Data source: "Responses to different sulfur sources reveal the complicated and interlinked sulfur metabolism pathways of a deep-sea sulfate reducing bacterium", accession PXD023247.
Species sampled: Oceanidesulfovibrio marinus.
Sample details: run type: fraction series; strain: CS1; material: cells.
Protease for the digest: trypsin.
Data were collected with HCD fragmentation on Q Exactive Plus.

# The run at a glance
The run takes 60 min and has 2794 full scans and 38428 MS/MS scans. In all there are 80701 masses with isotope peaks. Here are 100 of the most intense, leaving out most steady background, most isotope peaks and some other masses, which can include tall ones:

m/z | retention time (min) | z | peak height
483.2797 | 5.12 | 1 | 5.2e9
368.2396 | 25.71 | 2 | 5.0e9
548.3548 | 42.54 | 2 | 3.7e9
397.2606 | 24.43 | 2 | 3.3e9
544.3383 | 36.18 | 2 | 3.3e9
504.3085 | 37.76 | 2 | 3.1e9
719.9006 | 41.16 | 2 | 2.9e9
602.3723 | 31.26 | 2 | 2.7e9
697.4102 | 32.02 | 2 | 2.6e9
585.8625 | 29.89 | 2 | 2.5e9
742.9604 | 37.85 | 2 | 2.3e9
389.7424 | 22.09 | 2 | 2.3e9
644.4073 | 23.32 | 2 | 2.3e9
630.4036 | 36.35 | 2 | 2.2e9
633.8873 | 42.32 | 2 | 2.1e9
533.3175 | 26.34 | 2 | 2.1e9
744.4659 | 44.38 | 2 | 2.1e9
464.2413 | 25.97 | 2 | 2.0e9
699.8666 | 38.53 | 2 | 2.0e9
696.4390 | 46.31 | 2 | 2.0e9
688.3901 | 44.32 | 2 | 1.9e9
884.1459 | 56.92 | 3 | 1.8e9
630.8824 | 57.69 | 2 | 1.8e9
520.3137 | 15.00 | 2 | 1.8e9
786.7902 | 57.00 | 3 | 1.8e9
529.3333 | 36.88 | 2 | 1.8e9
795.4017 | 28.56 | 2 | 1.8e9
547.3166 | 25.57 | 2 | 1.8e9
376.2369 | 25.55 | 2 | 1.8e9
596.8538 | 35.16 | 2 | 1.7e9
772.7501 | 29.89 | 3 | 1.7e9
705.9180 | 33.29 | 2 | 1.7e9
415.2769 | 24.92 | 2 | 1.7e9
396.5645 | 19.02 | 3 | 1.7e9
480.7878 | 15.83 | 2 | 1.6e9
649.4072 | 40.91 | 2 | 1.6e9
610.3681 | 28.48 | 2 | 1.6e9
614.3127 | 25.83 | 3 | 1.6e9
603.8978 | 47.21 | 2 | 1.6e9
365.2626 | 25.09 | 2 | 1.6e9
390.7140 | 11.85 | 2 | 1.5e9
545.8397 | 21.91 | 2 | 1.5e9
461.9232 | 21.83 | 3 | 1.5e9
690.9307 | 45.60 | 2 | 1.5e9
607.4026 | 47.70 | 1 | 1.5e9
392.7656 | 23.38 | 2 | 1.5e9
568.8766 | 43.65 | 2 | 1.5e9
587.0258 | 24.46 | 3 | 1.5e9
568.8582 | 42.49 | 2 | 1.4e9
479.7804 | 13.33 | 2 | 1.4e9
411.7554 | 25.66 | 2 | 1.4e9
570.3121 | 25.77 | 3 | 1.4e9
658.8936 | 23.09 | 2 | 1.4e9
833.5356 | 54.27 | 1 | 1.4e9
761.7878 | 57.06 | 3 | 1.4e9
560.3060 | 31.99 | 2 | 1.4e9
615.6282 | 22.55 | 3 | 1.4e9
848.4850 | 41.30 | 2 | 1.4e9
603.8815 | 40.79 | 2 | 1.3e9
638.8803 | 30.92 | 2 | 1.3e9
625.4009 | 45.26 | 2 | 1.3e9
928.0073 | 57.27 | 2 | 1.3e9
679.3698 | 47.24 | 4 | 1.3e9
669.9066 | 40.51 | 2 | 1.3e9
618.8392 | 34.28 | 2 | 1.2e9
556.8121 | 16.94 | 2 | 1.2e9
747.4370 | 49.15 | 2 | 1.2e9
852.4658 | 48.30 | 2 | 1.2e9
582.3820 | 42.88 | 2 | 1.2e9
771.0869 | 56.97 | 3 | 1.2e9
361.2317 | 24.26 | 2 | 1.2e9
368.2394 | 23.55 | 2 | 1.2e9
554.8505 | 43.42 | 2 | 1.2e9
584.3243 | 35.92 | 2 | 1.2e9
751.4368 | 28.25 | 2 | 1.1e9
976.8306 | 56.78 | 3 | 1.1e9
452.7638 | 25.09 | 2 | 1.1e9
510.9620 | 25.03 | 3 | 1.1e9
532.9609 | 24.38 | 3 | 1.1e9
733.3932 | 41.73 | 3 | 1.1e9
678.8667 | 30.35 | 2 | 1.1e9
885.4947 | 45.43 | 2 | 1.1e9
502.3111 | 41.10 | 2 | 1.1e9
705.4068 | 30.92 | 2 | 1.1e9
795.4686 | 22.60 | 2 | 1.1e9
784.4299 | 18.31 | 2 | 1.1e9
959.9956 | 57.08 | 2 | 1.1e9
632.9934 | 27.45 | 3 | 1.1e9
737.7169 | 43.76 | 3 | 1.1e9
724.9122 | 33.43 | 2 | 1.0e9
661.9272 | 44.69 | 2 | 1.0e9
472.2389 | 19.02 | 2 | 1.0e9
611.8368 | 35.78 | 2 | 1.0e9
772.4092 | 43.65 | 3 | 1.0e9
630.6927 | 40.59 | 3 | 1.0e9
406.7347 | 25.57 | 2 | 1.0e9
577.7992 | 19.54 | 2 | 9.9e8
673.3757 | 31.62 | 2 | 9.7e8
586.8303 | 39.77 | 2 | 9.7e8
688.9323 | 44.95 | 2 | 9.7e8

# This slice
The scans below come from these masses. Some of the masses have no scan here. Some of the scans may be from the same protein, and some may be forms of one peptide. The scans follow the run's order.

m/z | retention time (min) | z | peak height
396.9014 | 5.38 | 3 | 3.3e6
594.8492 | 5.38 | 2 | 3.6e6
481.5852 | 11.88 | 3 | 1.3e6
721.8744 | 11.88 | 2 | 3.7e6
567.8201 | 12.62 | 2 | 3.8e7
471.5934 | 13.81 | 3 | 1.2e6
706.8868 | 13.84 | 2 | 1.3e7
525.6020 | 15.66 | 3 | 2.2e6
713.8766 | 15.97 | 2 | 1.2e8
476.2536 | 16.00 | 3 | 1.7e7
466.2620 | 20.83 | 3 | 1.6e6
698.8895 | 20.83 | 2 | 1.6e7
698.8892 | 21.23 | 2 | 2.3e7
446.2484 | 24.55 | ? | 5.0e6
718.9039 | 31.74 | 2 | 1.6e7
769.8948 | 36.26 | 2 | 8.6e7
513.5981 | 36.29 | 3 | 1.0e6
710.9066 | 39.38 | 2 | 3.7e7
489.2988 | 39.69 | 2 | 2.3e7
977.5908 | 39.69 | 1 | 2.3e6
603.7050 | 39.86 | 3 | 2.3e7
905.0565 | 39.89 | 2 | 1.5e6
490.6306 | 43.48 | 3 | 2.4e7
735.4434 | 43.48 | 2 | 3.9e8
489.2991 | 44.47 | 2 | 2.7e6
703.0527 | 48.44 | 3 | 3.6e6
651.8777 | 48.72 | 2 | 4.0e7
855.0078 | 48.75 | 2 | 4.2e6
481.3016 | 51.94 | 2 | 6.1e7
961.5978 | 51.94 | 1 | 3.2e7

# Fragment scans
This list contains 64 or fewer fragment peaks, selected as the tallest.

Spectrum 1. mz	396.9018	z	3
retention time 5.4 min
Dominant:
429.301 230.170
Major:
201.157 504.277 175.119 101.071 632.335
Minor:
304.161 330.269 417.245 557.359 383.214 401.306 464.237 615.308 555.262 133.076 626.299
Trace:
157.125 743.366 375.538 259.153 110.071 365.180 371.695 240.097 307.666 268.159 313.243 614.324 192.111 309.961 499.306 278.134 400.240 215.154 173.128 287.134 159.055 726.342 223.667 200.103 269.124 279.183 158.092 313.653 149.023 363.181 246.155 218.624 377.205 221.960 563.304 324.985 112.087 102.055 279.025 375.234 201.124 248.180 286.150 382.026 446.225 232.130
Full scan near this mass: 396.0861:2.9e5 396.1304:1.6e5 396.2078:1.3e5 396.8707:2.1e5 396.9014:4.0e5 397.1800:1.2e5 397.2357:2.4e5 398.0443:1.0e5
Peak assignments:
b2 429.301
whole tag 230.170
y4 504.277
y1 175.119
imm Q 101.071
y5 632.335
y2 304.161
a1 330.269
y3 417.245
b3 557.359
a2 401.306
y5-NH3 615.308
y6-NH3 743.366
y6-H2O++ 371.695
y5-H2O++ 307.666
y5-H2O 614.324
b2++ 215.154
internal-SI-CO 173.128
y2-NH3 287.134
internal-AQ 200.103
b3++ 279.183
y1-NH3 158.092
imm R-NH3 112.087
imm E 102.055
internal-SI 201.124
y2-H2O 286.150
Assignment: K(tmt)AQQSIER
ID confidence: 90%

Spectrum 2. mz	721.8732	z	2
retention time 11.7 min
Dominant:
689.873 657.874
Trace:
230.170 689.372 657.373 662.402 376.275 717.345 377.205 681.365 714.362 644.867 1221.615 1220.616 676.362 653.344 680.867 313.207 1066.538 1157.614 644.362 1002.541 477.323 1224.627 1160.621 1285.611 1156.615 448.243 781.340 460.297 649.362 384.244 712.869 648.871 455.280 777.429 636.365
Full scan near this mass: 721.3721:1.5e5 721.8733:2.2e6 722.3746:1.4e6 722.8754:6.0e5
Peak assignments:
parent-CH4SO++ 689.873
whole tag 230.170
y4 662.402
y1 376.275
b5-CH4SO 717.345
b1 377.205
y8 1066.538
y8-CH4SO 1002.541
y2 477.323
b2 448.243
b5 781.340
y2-NH3 460.297
b2-CH4SO 384.244
parent-H2O++ 712.869
b3-CH4SO 455.280
y5 777.429
Assignment: (tmt)-M(ox)AAM(ox)DNATK(tmt)
ID confidence: 90%

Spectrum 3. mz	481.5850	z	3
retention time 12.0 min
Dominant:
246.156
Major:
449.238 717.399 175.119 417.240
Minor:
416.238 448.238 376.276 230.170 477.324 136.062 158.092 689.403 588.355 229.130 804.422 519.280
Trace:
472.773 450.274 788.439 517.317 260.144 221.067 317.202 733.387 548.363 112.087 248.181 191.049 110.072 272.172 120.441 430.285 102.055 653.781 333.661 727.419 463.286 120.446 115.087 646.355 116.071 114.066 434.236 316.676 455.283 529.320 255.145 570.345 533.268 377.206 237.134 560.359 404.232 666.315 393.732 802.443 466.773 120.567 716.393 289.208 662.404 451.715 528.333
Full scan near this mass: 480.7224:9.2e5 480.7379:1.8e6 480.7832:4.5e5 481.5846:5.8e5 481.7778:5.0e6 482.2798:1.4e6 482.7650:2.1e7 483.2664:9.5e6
The same neutral mass as scan 2, at another charge and at about the same time. Recurring here: that scan's b1, b2, y1, y2 and y4.
Peak assignments:
b2 448.238
y1 376.276
whole tag 230.170
y2 477.324
b3 519.280
y3 548.363
b3-CH4SO 455.283
b1 377.206
b4 666.315
y4 662.404
Assignment: (tmt)-M(ox)AAM(ox)DNATK(tmt)
ID confidence: 90%

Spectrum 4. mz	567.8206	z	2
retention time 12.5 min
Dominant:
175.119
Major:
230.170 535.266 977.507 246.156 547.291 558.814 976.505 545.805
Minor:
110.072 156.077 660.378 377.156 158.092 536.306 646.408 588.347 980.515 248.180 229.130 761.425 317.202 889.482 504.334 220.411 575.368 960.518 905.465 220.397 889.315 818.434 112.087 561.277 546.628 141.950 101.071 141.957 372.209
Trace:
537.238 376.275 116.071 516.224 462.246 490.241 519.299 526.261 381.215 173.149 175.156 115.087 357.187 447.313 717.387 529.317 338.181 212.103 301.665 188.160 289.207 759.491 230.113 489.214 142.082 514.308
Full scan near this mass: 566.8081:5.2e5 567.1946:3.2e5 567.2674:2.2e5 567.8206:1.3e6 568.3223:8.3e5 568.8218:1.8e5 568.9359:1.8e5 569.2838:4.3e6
Peak assignments:
y1 175.119
whole tag 230.170
y2 246.156
b3 547.291
parent-H2O++ 558.814
b4 660.378
y1-NH3 158.092
y5 588.347
y2-NH3 229.130
b5 761.425
b1 317.202
b6 889.482
b7 960.518
y7 818.434
imm R-NH3 112.087
imm Q 101.071
a3 519.299
y3-NH3 357.187
y6 717.387
a1 289.207
Assignment: (tmt)-STELTQAR
ID confidence: 99%

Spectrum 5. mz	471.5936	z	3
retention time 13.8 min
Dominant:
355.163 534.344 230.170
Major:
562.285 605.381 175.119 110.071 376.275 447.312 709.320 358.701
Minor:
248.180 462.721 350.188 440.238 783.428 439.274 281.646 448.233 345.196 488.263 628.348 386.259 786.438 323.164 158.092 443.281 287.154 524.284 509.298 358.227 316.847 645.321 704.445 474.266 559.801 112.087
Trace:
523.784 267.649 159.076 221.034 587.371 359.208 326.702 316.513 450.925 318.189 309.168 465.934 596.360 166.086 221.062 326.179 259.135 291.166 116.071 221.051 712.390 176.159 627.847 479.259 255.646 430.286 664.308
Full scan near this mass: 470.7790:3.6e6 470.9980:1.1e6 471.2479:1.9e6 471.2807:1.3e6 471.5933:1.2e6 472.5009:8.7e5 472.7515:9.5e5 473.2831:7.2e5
Peak assignments:
y3 534.344
whole tag 230.170
b3 562.285
y4 605.381
y1 376.275
y2 447.312
b4 709.320
b4-CH4SO 645.321
y5 704.445
y7-H2O++ 474.266
y4-H2O 587.371
y2-NH3 430.286
Assignment: (tmt)-AM(ox)NM(ox)VASAK(tmt)
ID confidence: 99%

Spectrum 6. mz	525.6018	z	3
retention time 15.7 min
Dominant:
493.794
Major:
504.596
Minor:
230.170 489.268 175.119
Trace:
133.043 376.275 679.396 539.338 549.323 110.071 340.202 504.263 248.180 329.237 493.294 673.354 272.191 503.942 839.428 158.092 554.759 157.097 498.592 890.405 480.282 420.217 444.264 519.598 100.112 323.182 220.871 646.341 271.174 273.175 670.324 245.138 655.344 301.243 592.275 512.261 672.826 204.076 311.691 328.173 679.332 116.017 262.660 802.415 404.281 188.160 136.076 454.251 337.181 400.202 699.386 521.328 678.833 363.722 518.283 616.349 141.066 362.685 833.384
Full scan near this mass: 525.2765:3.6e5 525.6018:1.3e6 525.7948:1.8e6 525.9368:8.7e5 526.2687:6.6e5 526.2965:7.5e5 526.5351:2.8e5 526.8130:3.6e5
Peak assignments:
whole tag 230.170
y1 175.119
imm H 110.071
y1-NH3 158.092
parent-H2O+++ 519.598
b4 646.341
y6 670.324
y4 454.251
Assignment: (tmt)-GMLDTSASEHAAR
ID confidence: 90%

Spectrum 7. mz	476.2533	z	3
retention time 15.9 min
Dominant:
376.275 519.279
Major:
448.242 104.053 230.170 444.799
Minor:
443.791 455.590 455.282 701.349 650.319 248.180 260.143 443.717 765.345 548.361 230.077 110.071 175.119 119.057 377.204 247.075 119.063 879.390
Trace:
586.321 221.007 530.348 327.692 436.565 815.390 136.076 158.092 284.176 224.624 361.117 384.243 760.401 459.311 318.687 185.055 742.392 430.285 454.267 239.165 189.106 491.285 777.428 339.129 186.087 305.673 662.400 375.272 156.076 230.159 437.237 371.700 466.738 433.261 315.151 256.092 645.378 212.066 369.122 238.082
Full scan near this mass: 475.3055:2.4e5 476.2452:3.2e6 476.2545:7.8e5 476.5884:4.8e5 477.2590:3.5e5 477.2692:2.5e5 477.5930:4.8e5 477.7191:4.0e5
Against scan 2, the neutral mass is about 15.99 Da lighter. The peaks in common include scan 2's b1, b2, y1, y4 and y5. Shifted by that mass: that scan's b5 to 765.345.
Peak assignments:
y1 376.275
b3 519.279
b2 448.242
imm M 104.053
whole tag 230.170
b3-CH4SO 455.282
b5-CH4SO 701.349
b4 650.319
b5 765.345
y3 548.361
internal-DN 230.077
b1 377.204
internal-MD 247.075
b6 879.390
b4-CH4SO 586.321
y3-H2O 530.348
b6-CH4SO 815.390
internal-NA-CO 158.092
internal-MDN 361.117
b2-CH4SO 384.243
y5-NH3 760.401
y2-H2O 459.311
y2++ 239.165
a3 491.285
y5 777.428
internal-NA 186.087
y4 662.400
y2-H2O++ 230.159
y4-NH3 645.378
Assignment: (tmt)-M(ox)AAMDNATK(tmt)
ID confidence: 99%

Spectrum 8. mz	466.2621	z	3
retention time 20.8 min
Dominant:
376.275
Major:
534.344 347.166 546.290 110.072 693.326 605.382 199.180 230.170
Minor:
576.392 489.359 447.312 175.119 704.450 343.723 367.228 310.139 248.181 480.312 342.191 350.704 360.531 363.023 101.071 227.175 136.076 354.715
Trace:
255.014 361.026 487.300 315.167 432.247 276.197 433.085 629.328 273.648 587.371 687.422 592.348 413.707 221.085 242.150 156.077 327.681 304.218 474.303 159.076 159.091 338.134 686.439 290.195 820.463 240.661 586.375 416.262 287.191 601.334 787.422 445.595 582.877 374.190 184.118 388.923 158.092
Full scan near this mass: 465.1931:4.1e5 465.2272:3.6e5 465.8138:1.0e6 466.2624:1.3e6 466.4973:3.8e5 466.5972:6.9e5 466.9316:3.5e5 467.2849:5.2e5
Compared with scan 5, this peptide measures about 15.99 Da lighter. Shared peaks include scan 5's y1, y2, y3, y4 and y5. Shifted by that mass: that scan's b3 to 546.290, b4 to 693.326.
Peak assignments:
y1 376.275
y3 534.344
b3 546.290
b4 693.326
y4 605.382
whole tag 230.170
y2 447.312
y5 704.450
y5-H2O++ 343.723
b2 432.247
b4-CH4SO 629.328
y4-H2O 587.371
y5-NH3 687.422
y5-H2O 686.439
Assignment: (tmt)-AMNM(ox)VASAK(tmt)
ID confidence: 99%

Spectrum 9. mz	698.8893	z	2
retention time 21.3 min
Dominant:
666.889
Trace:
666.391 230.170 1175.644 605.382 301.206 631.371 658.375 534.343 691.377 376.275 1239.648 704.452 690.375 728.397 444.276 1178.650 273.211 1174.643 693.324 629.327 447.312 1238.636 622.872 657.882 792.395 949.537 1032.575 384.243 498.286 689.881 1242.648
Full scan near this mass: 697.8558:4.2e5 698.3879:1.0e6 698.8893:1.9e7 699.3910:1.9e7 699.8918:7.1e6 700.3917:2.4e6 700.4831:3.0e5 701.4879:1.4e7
The same neutral mass as scan 8, in a different charge state and at about the same time. A modification may sit on another residue here, which would move the fragments between the two sites. The peaks in common include that scan's b4, y1, y2, y3, y4 and y5.
Peak assignments:
parent-CH4SO++ 666.889
whole tag 230.170
y4 605.382
b1 301.206
y3 534.343
y1 376.275
y5 704.452
parent-NH3++ 690.375
b5-CH4SO 728.397
a1 273.211
b4 693.324
b4-CH4SO 629.327
y2 447.312
b5 792.395
y7 949.537
y8-CH4SO 1032.575
b2-CH4SO 384.243
b3-CH4SO 498.286
parent-H2O++ 689.881
Assignment: (tmt)-AM(ox)NMVASAK(tmt)
ID confidence: 85%
Other possibilities: (tmt)-AMNM(ox)VASAK(tmt) [10%]
The peaks do not settle the modification site.

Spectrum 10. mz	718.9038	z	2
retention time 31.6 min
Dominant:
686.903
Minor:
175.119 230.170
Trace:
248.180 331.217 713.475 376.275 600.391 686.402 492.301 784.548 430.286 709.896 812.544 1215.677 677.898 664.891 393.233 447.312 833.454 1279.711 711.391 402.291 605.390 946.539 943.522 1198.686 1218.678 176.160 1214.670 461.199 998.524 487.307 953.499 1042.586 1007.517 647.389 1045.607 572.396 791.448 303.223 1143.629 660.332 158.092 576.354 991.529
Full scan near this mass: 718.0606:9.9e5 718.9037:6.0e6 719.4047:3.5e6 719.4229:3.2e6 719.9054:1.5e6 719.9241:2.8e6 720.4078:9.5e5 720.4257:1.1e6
Peak assignments:
parent-CH4SO++ 686.903
y1 175.119
whole tag 230.170
b1 331.217
b5 713.475
b4 600.391
a6 784.548
b2 430.286
parent-H2O++ 709.896
b6 812.544
a2 402.291
y9-CH4SO 943.522
b10-CH4SO 1198.686
y4-NH3 461.199
b3 487.307
y10-CH4SO 1042.586
y9 1007.517
a4 572.396
a1 303.223
y6-CH4SO 660.332
y1-NH3 158.092
Assignment: (tmt)-TVGIIVM(ox)TSDR
ID confidence: 99%

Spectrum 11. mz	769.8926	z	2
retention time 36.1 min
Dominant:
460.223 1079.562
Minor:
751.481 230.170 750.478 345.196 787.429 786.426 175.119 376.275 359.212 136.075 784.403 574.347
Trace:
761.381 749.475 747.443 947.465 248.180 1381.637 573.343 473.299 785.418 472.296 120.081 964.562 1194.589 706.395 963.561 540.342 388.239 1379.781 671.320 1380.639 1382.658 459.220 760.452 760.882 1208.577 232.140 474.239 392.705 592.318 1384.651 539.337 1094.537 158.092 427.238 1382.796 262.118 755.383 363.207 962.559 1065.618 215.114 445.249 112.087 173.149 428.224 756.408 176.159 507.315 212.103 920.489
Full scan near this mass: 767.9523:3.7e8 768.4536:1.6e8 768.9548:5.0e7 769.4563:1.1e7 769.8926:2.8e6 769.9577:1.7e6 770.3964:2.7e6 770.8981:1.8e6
Peak assignments:
b2 460.223
y9 1079.562
whole tag 230.170
b1 345.196
y1 175.119
imm Y 136.075
b5 784.403
parent-NH3++ 761.381
b6 947.465
imm F 120.081
y10 1194.589
b4 671.320
parent-H2O++ 760.882
b8 1208.577
y2 232.140
y5 592.318
b7 1094.537
y1-NH3 158.092
y4-H2O 427.238
internal-FN 262.118
y6 755.383
y2-NH3 215.114
y4 445.249
imm R-NH3 112.087
y4-NH3 428.224
a5 756.408
internal-PN 212.103
Assignment: (tmt)-DDPNLYFNVGR
ID confidence: 99%

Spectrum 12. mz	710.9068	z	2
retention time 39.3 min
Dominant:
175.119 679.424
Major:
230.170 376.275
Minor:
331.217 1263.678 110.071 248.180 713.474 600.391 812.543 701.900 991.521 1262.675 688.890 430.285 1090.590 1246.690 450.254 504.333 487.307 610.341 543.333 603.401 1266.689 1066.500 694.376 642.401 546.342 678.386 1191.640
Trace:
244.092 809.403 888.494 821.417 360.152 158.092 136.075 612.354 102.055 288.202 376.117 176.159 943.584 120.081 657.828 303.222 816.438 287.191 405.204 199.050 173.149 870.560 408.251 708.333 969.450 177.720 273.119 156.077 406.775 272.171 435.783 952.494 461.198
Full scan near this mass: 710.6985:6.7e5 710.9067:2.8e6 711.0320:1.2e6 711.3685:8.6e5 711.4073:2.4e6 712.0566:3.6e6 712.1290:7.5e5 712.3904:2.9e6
Compared with scan 10, the neutral mass is about 15.99 Da lighter. The peaks in common include that scan's b1, b2, b3, b4, b5, b6 and y1. Shifted by that mass: scan 10's y9 to 991.521.
Peak assignments:
y1 175.119
whole tag 230.170
b1 331.217
b5 713.474
b4 600.391
b6 812.543
parent-H2O++ 701.900
y9 991.521
b2 430.285
y10 1090.590
b10 1246.690
b3 487.307
y7 821.417
y3-NH3 360.152
y1-NH3 158.092
b7 943.584
a1 303.222
y6 708.333
y2-NH3 273.119
y4-NH3 461.198
Assignment: (tmt)-TVGIIVMTSDR
ID confidence: 99%

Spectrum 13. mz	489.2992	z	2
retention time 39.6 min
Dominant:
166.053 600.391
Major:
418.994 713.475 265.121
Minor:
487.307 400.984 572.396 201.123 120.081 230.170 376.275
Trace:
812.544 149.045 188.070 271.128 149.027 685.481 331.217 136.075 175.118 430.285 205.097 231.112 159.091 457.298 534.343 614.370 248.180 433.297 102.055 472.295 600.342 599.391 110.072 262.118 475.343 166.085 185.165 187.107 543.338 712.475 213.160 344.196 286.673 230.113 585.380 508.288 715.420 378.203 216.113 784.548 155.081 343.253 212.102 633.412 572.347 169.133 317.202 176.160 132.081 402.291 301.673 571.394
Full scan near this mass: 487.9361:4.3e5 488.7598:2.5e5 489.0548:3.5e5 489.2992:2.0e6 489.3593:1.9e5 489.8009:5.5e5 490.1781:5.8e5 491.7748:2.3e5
Compared with scan 10, the neutral mass is about 459.21 Da lighter. The peaks in common include scan 10's b1, b2, b3, b4, b5 and b6.
Peak assignments:
y1 166.053
b4 600.391
b5 713.475
y2 265.121
b3 487.307
a4 572.396
y2-CH4SO 201.123
whole tag 230.170
b6 812.544
a5 685.481
b1 331.217
b2 430.285
parent-CH4SO++ 457.298
y1-CH4SO 102.055
internal-IV-CO 185.165
internal-IV 213.160
y3 378.203
a6 784.548
a2 402.291
Assignment: (tmt)-TVGIIVM(ox)
ID confidence: 99%

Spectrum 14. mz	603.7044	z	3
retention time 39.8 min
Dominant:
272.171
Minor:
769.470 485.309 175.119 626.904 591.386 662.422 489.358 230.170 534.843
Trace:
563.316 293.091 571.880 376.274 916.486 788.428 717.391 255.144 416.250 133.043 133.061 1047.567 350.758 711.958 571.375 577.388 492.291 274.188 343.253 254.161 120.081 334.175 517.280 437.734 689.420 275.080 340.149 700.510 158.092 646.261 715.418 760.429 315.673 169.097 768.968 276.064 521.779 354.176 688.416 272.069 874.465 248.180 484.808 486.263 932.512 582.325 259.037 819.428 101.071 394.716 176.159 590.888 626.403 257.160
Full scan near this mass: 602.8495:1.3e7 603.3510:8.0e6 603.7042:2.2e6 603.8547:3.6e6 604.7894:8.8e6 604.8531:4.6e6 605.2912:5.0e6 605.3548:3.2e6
Peak assignments:
y2 272.171
b11++ 769.470
b5++ 485.309
y1 175.119
b8++ 626.904
b7++ 591.386
b9++ 662.422
whole tag 230.170
b6++ 534.843
y2-NH3 255.144
b2++ 350.758
b10++ 711.958
b1 343.253
y2-H2O 254.161
b2 700.510
y1-NH3 158.092
y4 486.263
Assignment: (tmt)-LK(tmt)PGDVIAAVDPR
ID confidence: 98%

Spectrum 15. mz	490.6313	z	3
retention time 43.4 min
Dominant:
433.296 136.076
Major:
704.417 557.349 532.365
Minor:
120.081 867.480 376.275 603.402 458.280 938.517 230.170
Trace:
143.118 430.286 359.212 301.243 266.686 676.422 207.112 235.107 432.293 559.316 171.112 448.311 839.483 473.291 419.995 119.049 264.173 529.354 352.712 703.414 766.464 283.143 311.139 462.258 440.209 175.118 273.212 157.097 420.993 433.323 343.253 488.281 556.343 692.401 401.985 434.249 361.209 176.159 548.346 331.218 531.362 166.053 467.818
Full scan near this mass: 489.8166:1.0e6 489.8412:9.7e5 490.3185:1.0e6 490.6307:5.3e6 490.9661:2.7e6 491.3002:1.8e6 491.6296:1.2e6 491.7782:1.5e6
Peak assignments:
y2 433.296
imm Y 136.076
b4 704.417
b3 557.349
y3 532.365
imm F 120.081
b5 867.480
y1 376.275
y4 603.402
b2 458.280
b6 938.517
whole tag 230.170
internal-AV-CO 143.118
a2 430.286
b1 359.212
y3++ 266.686
a4 676.422
internal-YA-CO 207.112
internal-YA 235.107
internal-AV 171.112
a5 839.483
a3 529.354
y5 766.464
internal-FY-CO 283.143
internal-FY 311.139
internal-VG 157.097
y8++ 556.343
a1 331.218
Assignment: (tmt)-EVVFYAVGK(tmt)
ID confidence: 99%

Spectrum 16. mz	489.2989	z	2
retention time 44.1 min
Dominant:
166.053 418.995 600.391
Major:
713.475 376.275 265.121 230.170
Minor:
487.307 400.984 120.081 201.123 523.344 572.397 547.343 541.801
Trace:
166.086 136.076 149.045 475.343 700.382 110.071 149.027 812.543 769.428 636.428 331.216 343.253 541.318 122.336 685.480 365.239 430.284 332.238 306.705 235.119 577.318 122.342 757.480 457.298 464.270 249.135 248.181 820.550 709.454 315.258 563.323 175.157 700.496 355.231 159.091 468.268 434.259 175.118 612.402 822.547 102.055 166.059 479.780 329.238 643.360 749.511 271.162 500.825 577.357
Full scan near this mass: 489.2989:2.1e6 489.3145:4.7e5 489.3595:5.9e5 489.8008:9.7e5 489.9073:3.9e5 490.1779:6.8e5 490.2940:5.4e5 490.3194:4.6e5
Same precursor as scan 13, but 5 min later. Recurring here: that scan's b1, b2, b3, b4, b5, b6, y1 and y2.
Peak assignments:
y1 166.053
b4 600.391
b5 713.475
y2 265.121
whole tag 230.170
b3 487.307
y2-CH4SO 201.123
a4 572.397
b6 812.543
b1 331.216
a5 685.480
b2 430.284
parent-CH4SO++ 457.298
y1-CH4SO 102.055
Assignment: (tmt)-TVGIIVM(ox)
ID confidence: 99%

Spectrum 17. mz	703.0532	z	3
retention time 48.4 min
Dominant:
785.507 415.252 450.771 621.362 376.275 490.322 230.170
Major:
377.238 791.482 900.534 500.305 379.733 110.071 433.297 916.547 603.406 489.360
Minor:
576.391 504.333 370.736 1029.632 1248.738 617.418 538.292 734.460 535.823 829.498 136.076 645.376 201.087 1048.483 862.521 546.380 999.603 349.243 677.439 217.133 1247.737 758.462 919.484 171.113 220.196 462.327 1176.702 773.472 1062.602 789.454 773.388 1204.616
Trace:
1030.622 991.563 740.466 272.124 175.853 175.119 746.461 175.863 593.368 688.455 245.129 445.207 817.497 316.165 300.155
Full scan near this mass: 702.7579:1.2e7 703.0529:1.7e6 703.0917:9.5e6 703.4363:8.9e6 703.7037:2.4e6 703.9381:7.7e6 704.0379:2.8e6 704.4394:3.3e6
Peak assignments:
b2 490.322
whole tag 230.170
b1 377.238
imm H 110.071
b3 603.406
b4++ 370.736
b7++ 538.292
imm Y 136.076
a1 349.243
y8 919.484
a2 462.327
y11 1204.616
b4 740.466
y1 175.119
Assignment: (tmt)-FILHYGDLTDSTNLIR
ID confidence: 99%
Likely co-fragmented peptide: (tmt)-FIMPAIQK(tmt) (2+, m/z 703.44): y1 376.275, y2 504.333, y3 617.418, b3 621.362, y4 688.455, y5 785.507, b5 789.454, y6 916.547, y7 1029.632

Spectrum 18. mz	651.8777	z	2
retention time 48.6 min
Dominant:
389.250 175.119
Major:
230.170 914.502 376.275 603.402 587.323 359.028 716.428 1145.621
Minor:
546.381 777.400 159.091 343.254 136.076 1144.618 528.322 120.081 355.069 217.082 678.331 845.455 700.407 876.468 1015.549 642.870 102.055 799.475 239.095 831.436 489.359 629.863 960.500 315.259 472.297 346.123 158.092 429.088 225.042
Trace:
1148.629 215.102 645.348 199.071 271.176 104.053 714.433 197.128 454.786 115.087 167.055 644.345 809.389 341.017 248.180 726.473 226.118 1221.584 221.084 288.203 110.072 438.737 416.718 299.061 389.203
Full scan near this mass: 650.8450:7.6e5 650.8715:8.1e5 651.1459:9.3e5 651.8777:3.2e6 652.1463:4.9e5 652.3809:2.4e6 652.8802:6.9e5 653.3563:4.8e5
Peak assignments:
y3 389.250
y1 175.119
whole tag 230.170
b6 914.502
b3 587.323
y6 716.428
b1 343.254
b4 700.407
b7 1015.549
parent-H2O++ 642.870
imm E 102.055
b5 799.475
y8 960.500
a1 315.259
b2 472.297
y1-NH3 158.092
y2-NH3 271.176
y2 288.203
Assignment: (tmt)-LEDLVDTLR
ID confidence: 99%

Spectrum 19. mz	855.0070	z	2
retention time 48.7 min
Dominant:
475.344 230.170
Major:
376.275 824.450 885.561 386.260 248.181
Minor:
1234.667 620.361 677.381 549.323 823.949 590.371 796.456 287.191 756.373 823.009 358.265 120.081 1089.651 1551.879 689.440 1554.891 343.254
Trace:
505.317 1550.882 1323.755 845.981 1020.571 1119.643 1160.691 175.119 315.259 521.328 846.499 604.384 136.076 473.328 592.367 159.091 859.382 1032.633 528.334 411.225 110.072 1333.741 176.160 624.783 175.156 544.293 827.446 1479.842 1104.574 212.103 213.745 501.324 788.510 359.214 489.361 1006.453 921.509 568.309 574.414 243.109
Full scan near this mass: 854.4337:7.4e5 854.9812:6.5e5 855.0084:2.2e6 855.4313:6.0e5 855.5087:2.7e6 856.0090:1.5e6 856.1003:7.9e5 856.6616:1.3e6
Peak assignments:
y2 475.344
whole tag 230.170
y1 376.275
b9 1234.667
parent-CH4SO++ 823.009
y1-H2O 358.265
imm F 120.081
y4 689.440
b7 1020.571
parent-NH3++ 846.499
b10 1333.741
y5 788.510
b6 921.509
y3 574.414
Assignment: (tmt)-NLFVAM(ox)VDVVK(tmt)
ID confidence: 98%

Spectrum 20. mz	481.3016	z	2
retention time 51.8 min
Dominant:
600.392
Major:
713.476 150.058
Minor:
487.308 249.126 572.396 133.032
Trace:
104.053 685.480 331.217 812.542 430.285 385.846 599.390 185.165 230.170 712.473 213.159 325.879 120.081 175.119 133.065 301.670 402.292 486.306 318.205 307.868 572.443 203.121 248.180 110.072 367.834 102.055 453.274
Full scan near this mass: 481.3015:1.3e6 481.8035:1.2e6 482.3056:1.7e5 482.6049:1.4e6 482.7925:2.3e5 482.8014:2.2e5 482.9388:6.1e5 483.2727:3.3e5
Against scan 16, this peptide measures about 15.99 Da lighter. The peaks in common include that scan's b1, b2, b3, b4, b5 and b6. Shifted by that mass: that scan's y1 to 150.058, y2 to 249.126.
Peak assignments:
b4 600.392
b5 713.476
y1 150.058
b3 487.308
y2 249.126
a4 572.396
imm M 104.053
a5 685.480
b1 331.217
b6 812.542
b2 430.285
internal-IV-CO 185.165
whole tag 230.170
internal-IV 213.159
a2 402.292
Assignment: (tmt)-TVGIIVM
ID confidence: 99%

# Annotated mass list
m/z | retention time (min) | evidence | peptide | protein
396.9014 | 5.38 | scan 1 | K(tmt)AQQSIER | atpG
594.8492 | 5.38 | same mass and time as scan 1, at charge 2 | K(tmt)AQQSIER | atpG
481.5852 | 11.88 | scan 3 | (tmt)-M(ox)AAM(ox)DNATK(tmt) | atpG
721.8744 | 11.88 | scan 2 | (tmt)-M(ox)AAM(ox)DNATK(tmt) | atpG
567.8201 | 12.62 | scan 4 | (tmt)-STELTQAR | Tetratricopeptide repeat protein (A0ABX6NHP7)
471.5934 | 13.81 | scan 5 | (tmt)-AM(ox)NM(ox)VASAK(tmt) | atpG
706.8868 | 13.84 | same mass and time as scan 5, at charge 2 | (tmt)-AM(ox)NM(ox)VASAK(tmt) | atpG
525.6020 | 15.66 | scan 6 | (tmt)-GMLDTSASEHAAR | atpG
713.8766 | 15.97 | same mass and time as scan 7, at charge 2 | (tmt)-M(ox)AAMDNATK(tmt) | atpG
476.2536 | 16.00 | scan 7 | (tmt)-M(ox)AAMDNATK(tmt) | atpG
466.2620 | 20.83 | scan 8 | (tmt)-AMNM(ox)VASAK(tmt) | atpG
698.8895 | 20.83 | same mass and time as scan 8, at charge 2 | (tmt)-AMNM(ox)VASAK(tmt) | atpG
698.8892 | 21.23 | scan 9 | (tmt)-AM(ox)NMVASAK(tmt) (site uncertain) | atpG
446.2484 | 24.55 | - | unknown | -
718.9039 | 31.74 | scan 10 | (tmt)-TVGIIVM(ox)TSDR | atpG
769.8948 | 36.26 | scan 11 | (tmt)-DDPNLYFNVGR | Tetratricopeptide repeat protein (A0ABX6NHP7)
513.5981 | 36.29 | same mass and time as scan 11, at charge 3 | (tmt)-DDPNLYFNVGR | Tetratricopeptide repeat protein (A0ABX6NHP7)
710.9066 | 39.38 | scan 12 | (tmt)-TVGIIVMTSDR | atpG
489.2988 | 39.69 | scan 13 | (tmt)-TVGIIVM(ox) | atpG
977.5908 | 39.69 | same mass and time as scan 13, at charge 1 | (tmt)-TVGIIVM(ox) | atpG
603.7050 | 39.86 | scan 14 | (tmt)-LK(tmt)PGDVIAAVDPR | gmd
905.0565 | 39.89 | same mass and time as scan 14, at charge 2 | (tmt)-LK(tmt)PGDVIAAVDPR | gmd
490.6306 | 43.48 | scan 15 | (tmt)-EVVFYAVGK(tmt) | atpG
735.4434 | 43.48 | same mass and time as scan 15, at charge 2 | (tmt)-EVVFYAVGK(tmt) | atpG
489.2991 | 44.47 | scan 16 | (tmt)-TVGIIVM(ox) | atpG
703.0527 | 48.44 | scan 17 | (tmt)-FILHYGDLTDSTNLIR | gmd
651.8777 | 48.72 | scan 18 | (tmt)-LEDLVDTLR | HAMP domain-containing protein (A0ABX6NKK7)
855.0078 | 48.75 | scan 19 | (tmt)-NLFVAM(ox)VDVVK(tmt) | HAMP domain-containing protein (A0ABX6NKK7)
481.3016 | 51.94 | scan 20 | (tmt)-TVGIIVM | atpG
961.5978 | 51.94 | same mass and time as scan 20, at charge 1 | (tmt)-TVGIIVM | atpG

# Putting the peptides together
- Scans 1, 2, 3, 5, 6, 7, 8, 9, 10, 12, 13, 15, 16 and 20: 7 peptides of ATP synthase gamma chain (atpG, A0A6P1ZK43). These scans cover residues 23-31, 34-41, 76-86, 113-121 and 237-258 of its 295 residues.
- Scans 4 and 11: 2 peptides of Tetratricopeptide repeat protein (E8L03_12935, A0ABX6NHP7). These scans cover residues 2-9 and 216-226 of its 267 residues.
- Scans 14 and 17: 2 peptides of GDP-mannose 4,6-dehydratase (gmd, A0A6P1ZH43). These scans cover residues 57-72 and 307-319 of its 381 residues.
- Scans 18 and 19: 2 peptides of HAMP domain-containing protein (E8L03_18310, A0ABX6NKK7). These scans cover residues 291-301 and 491-499 of its 767 residues.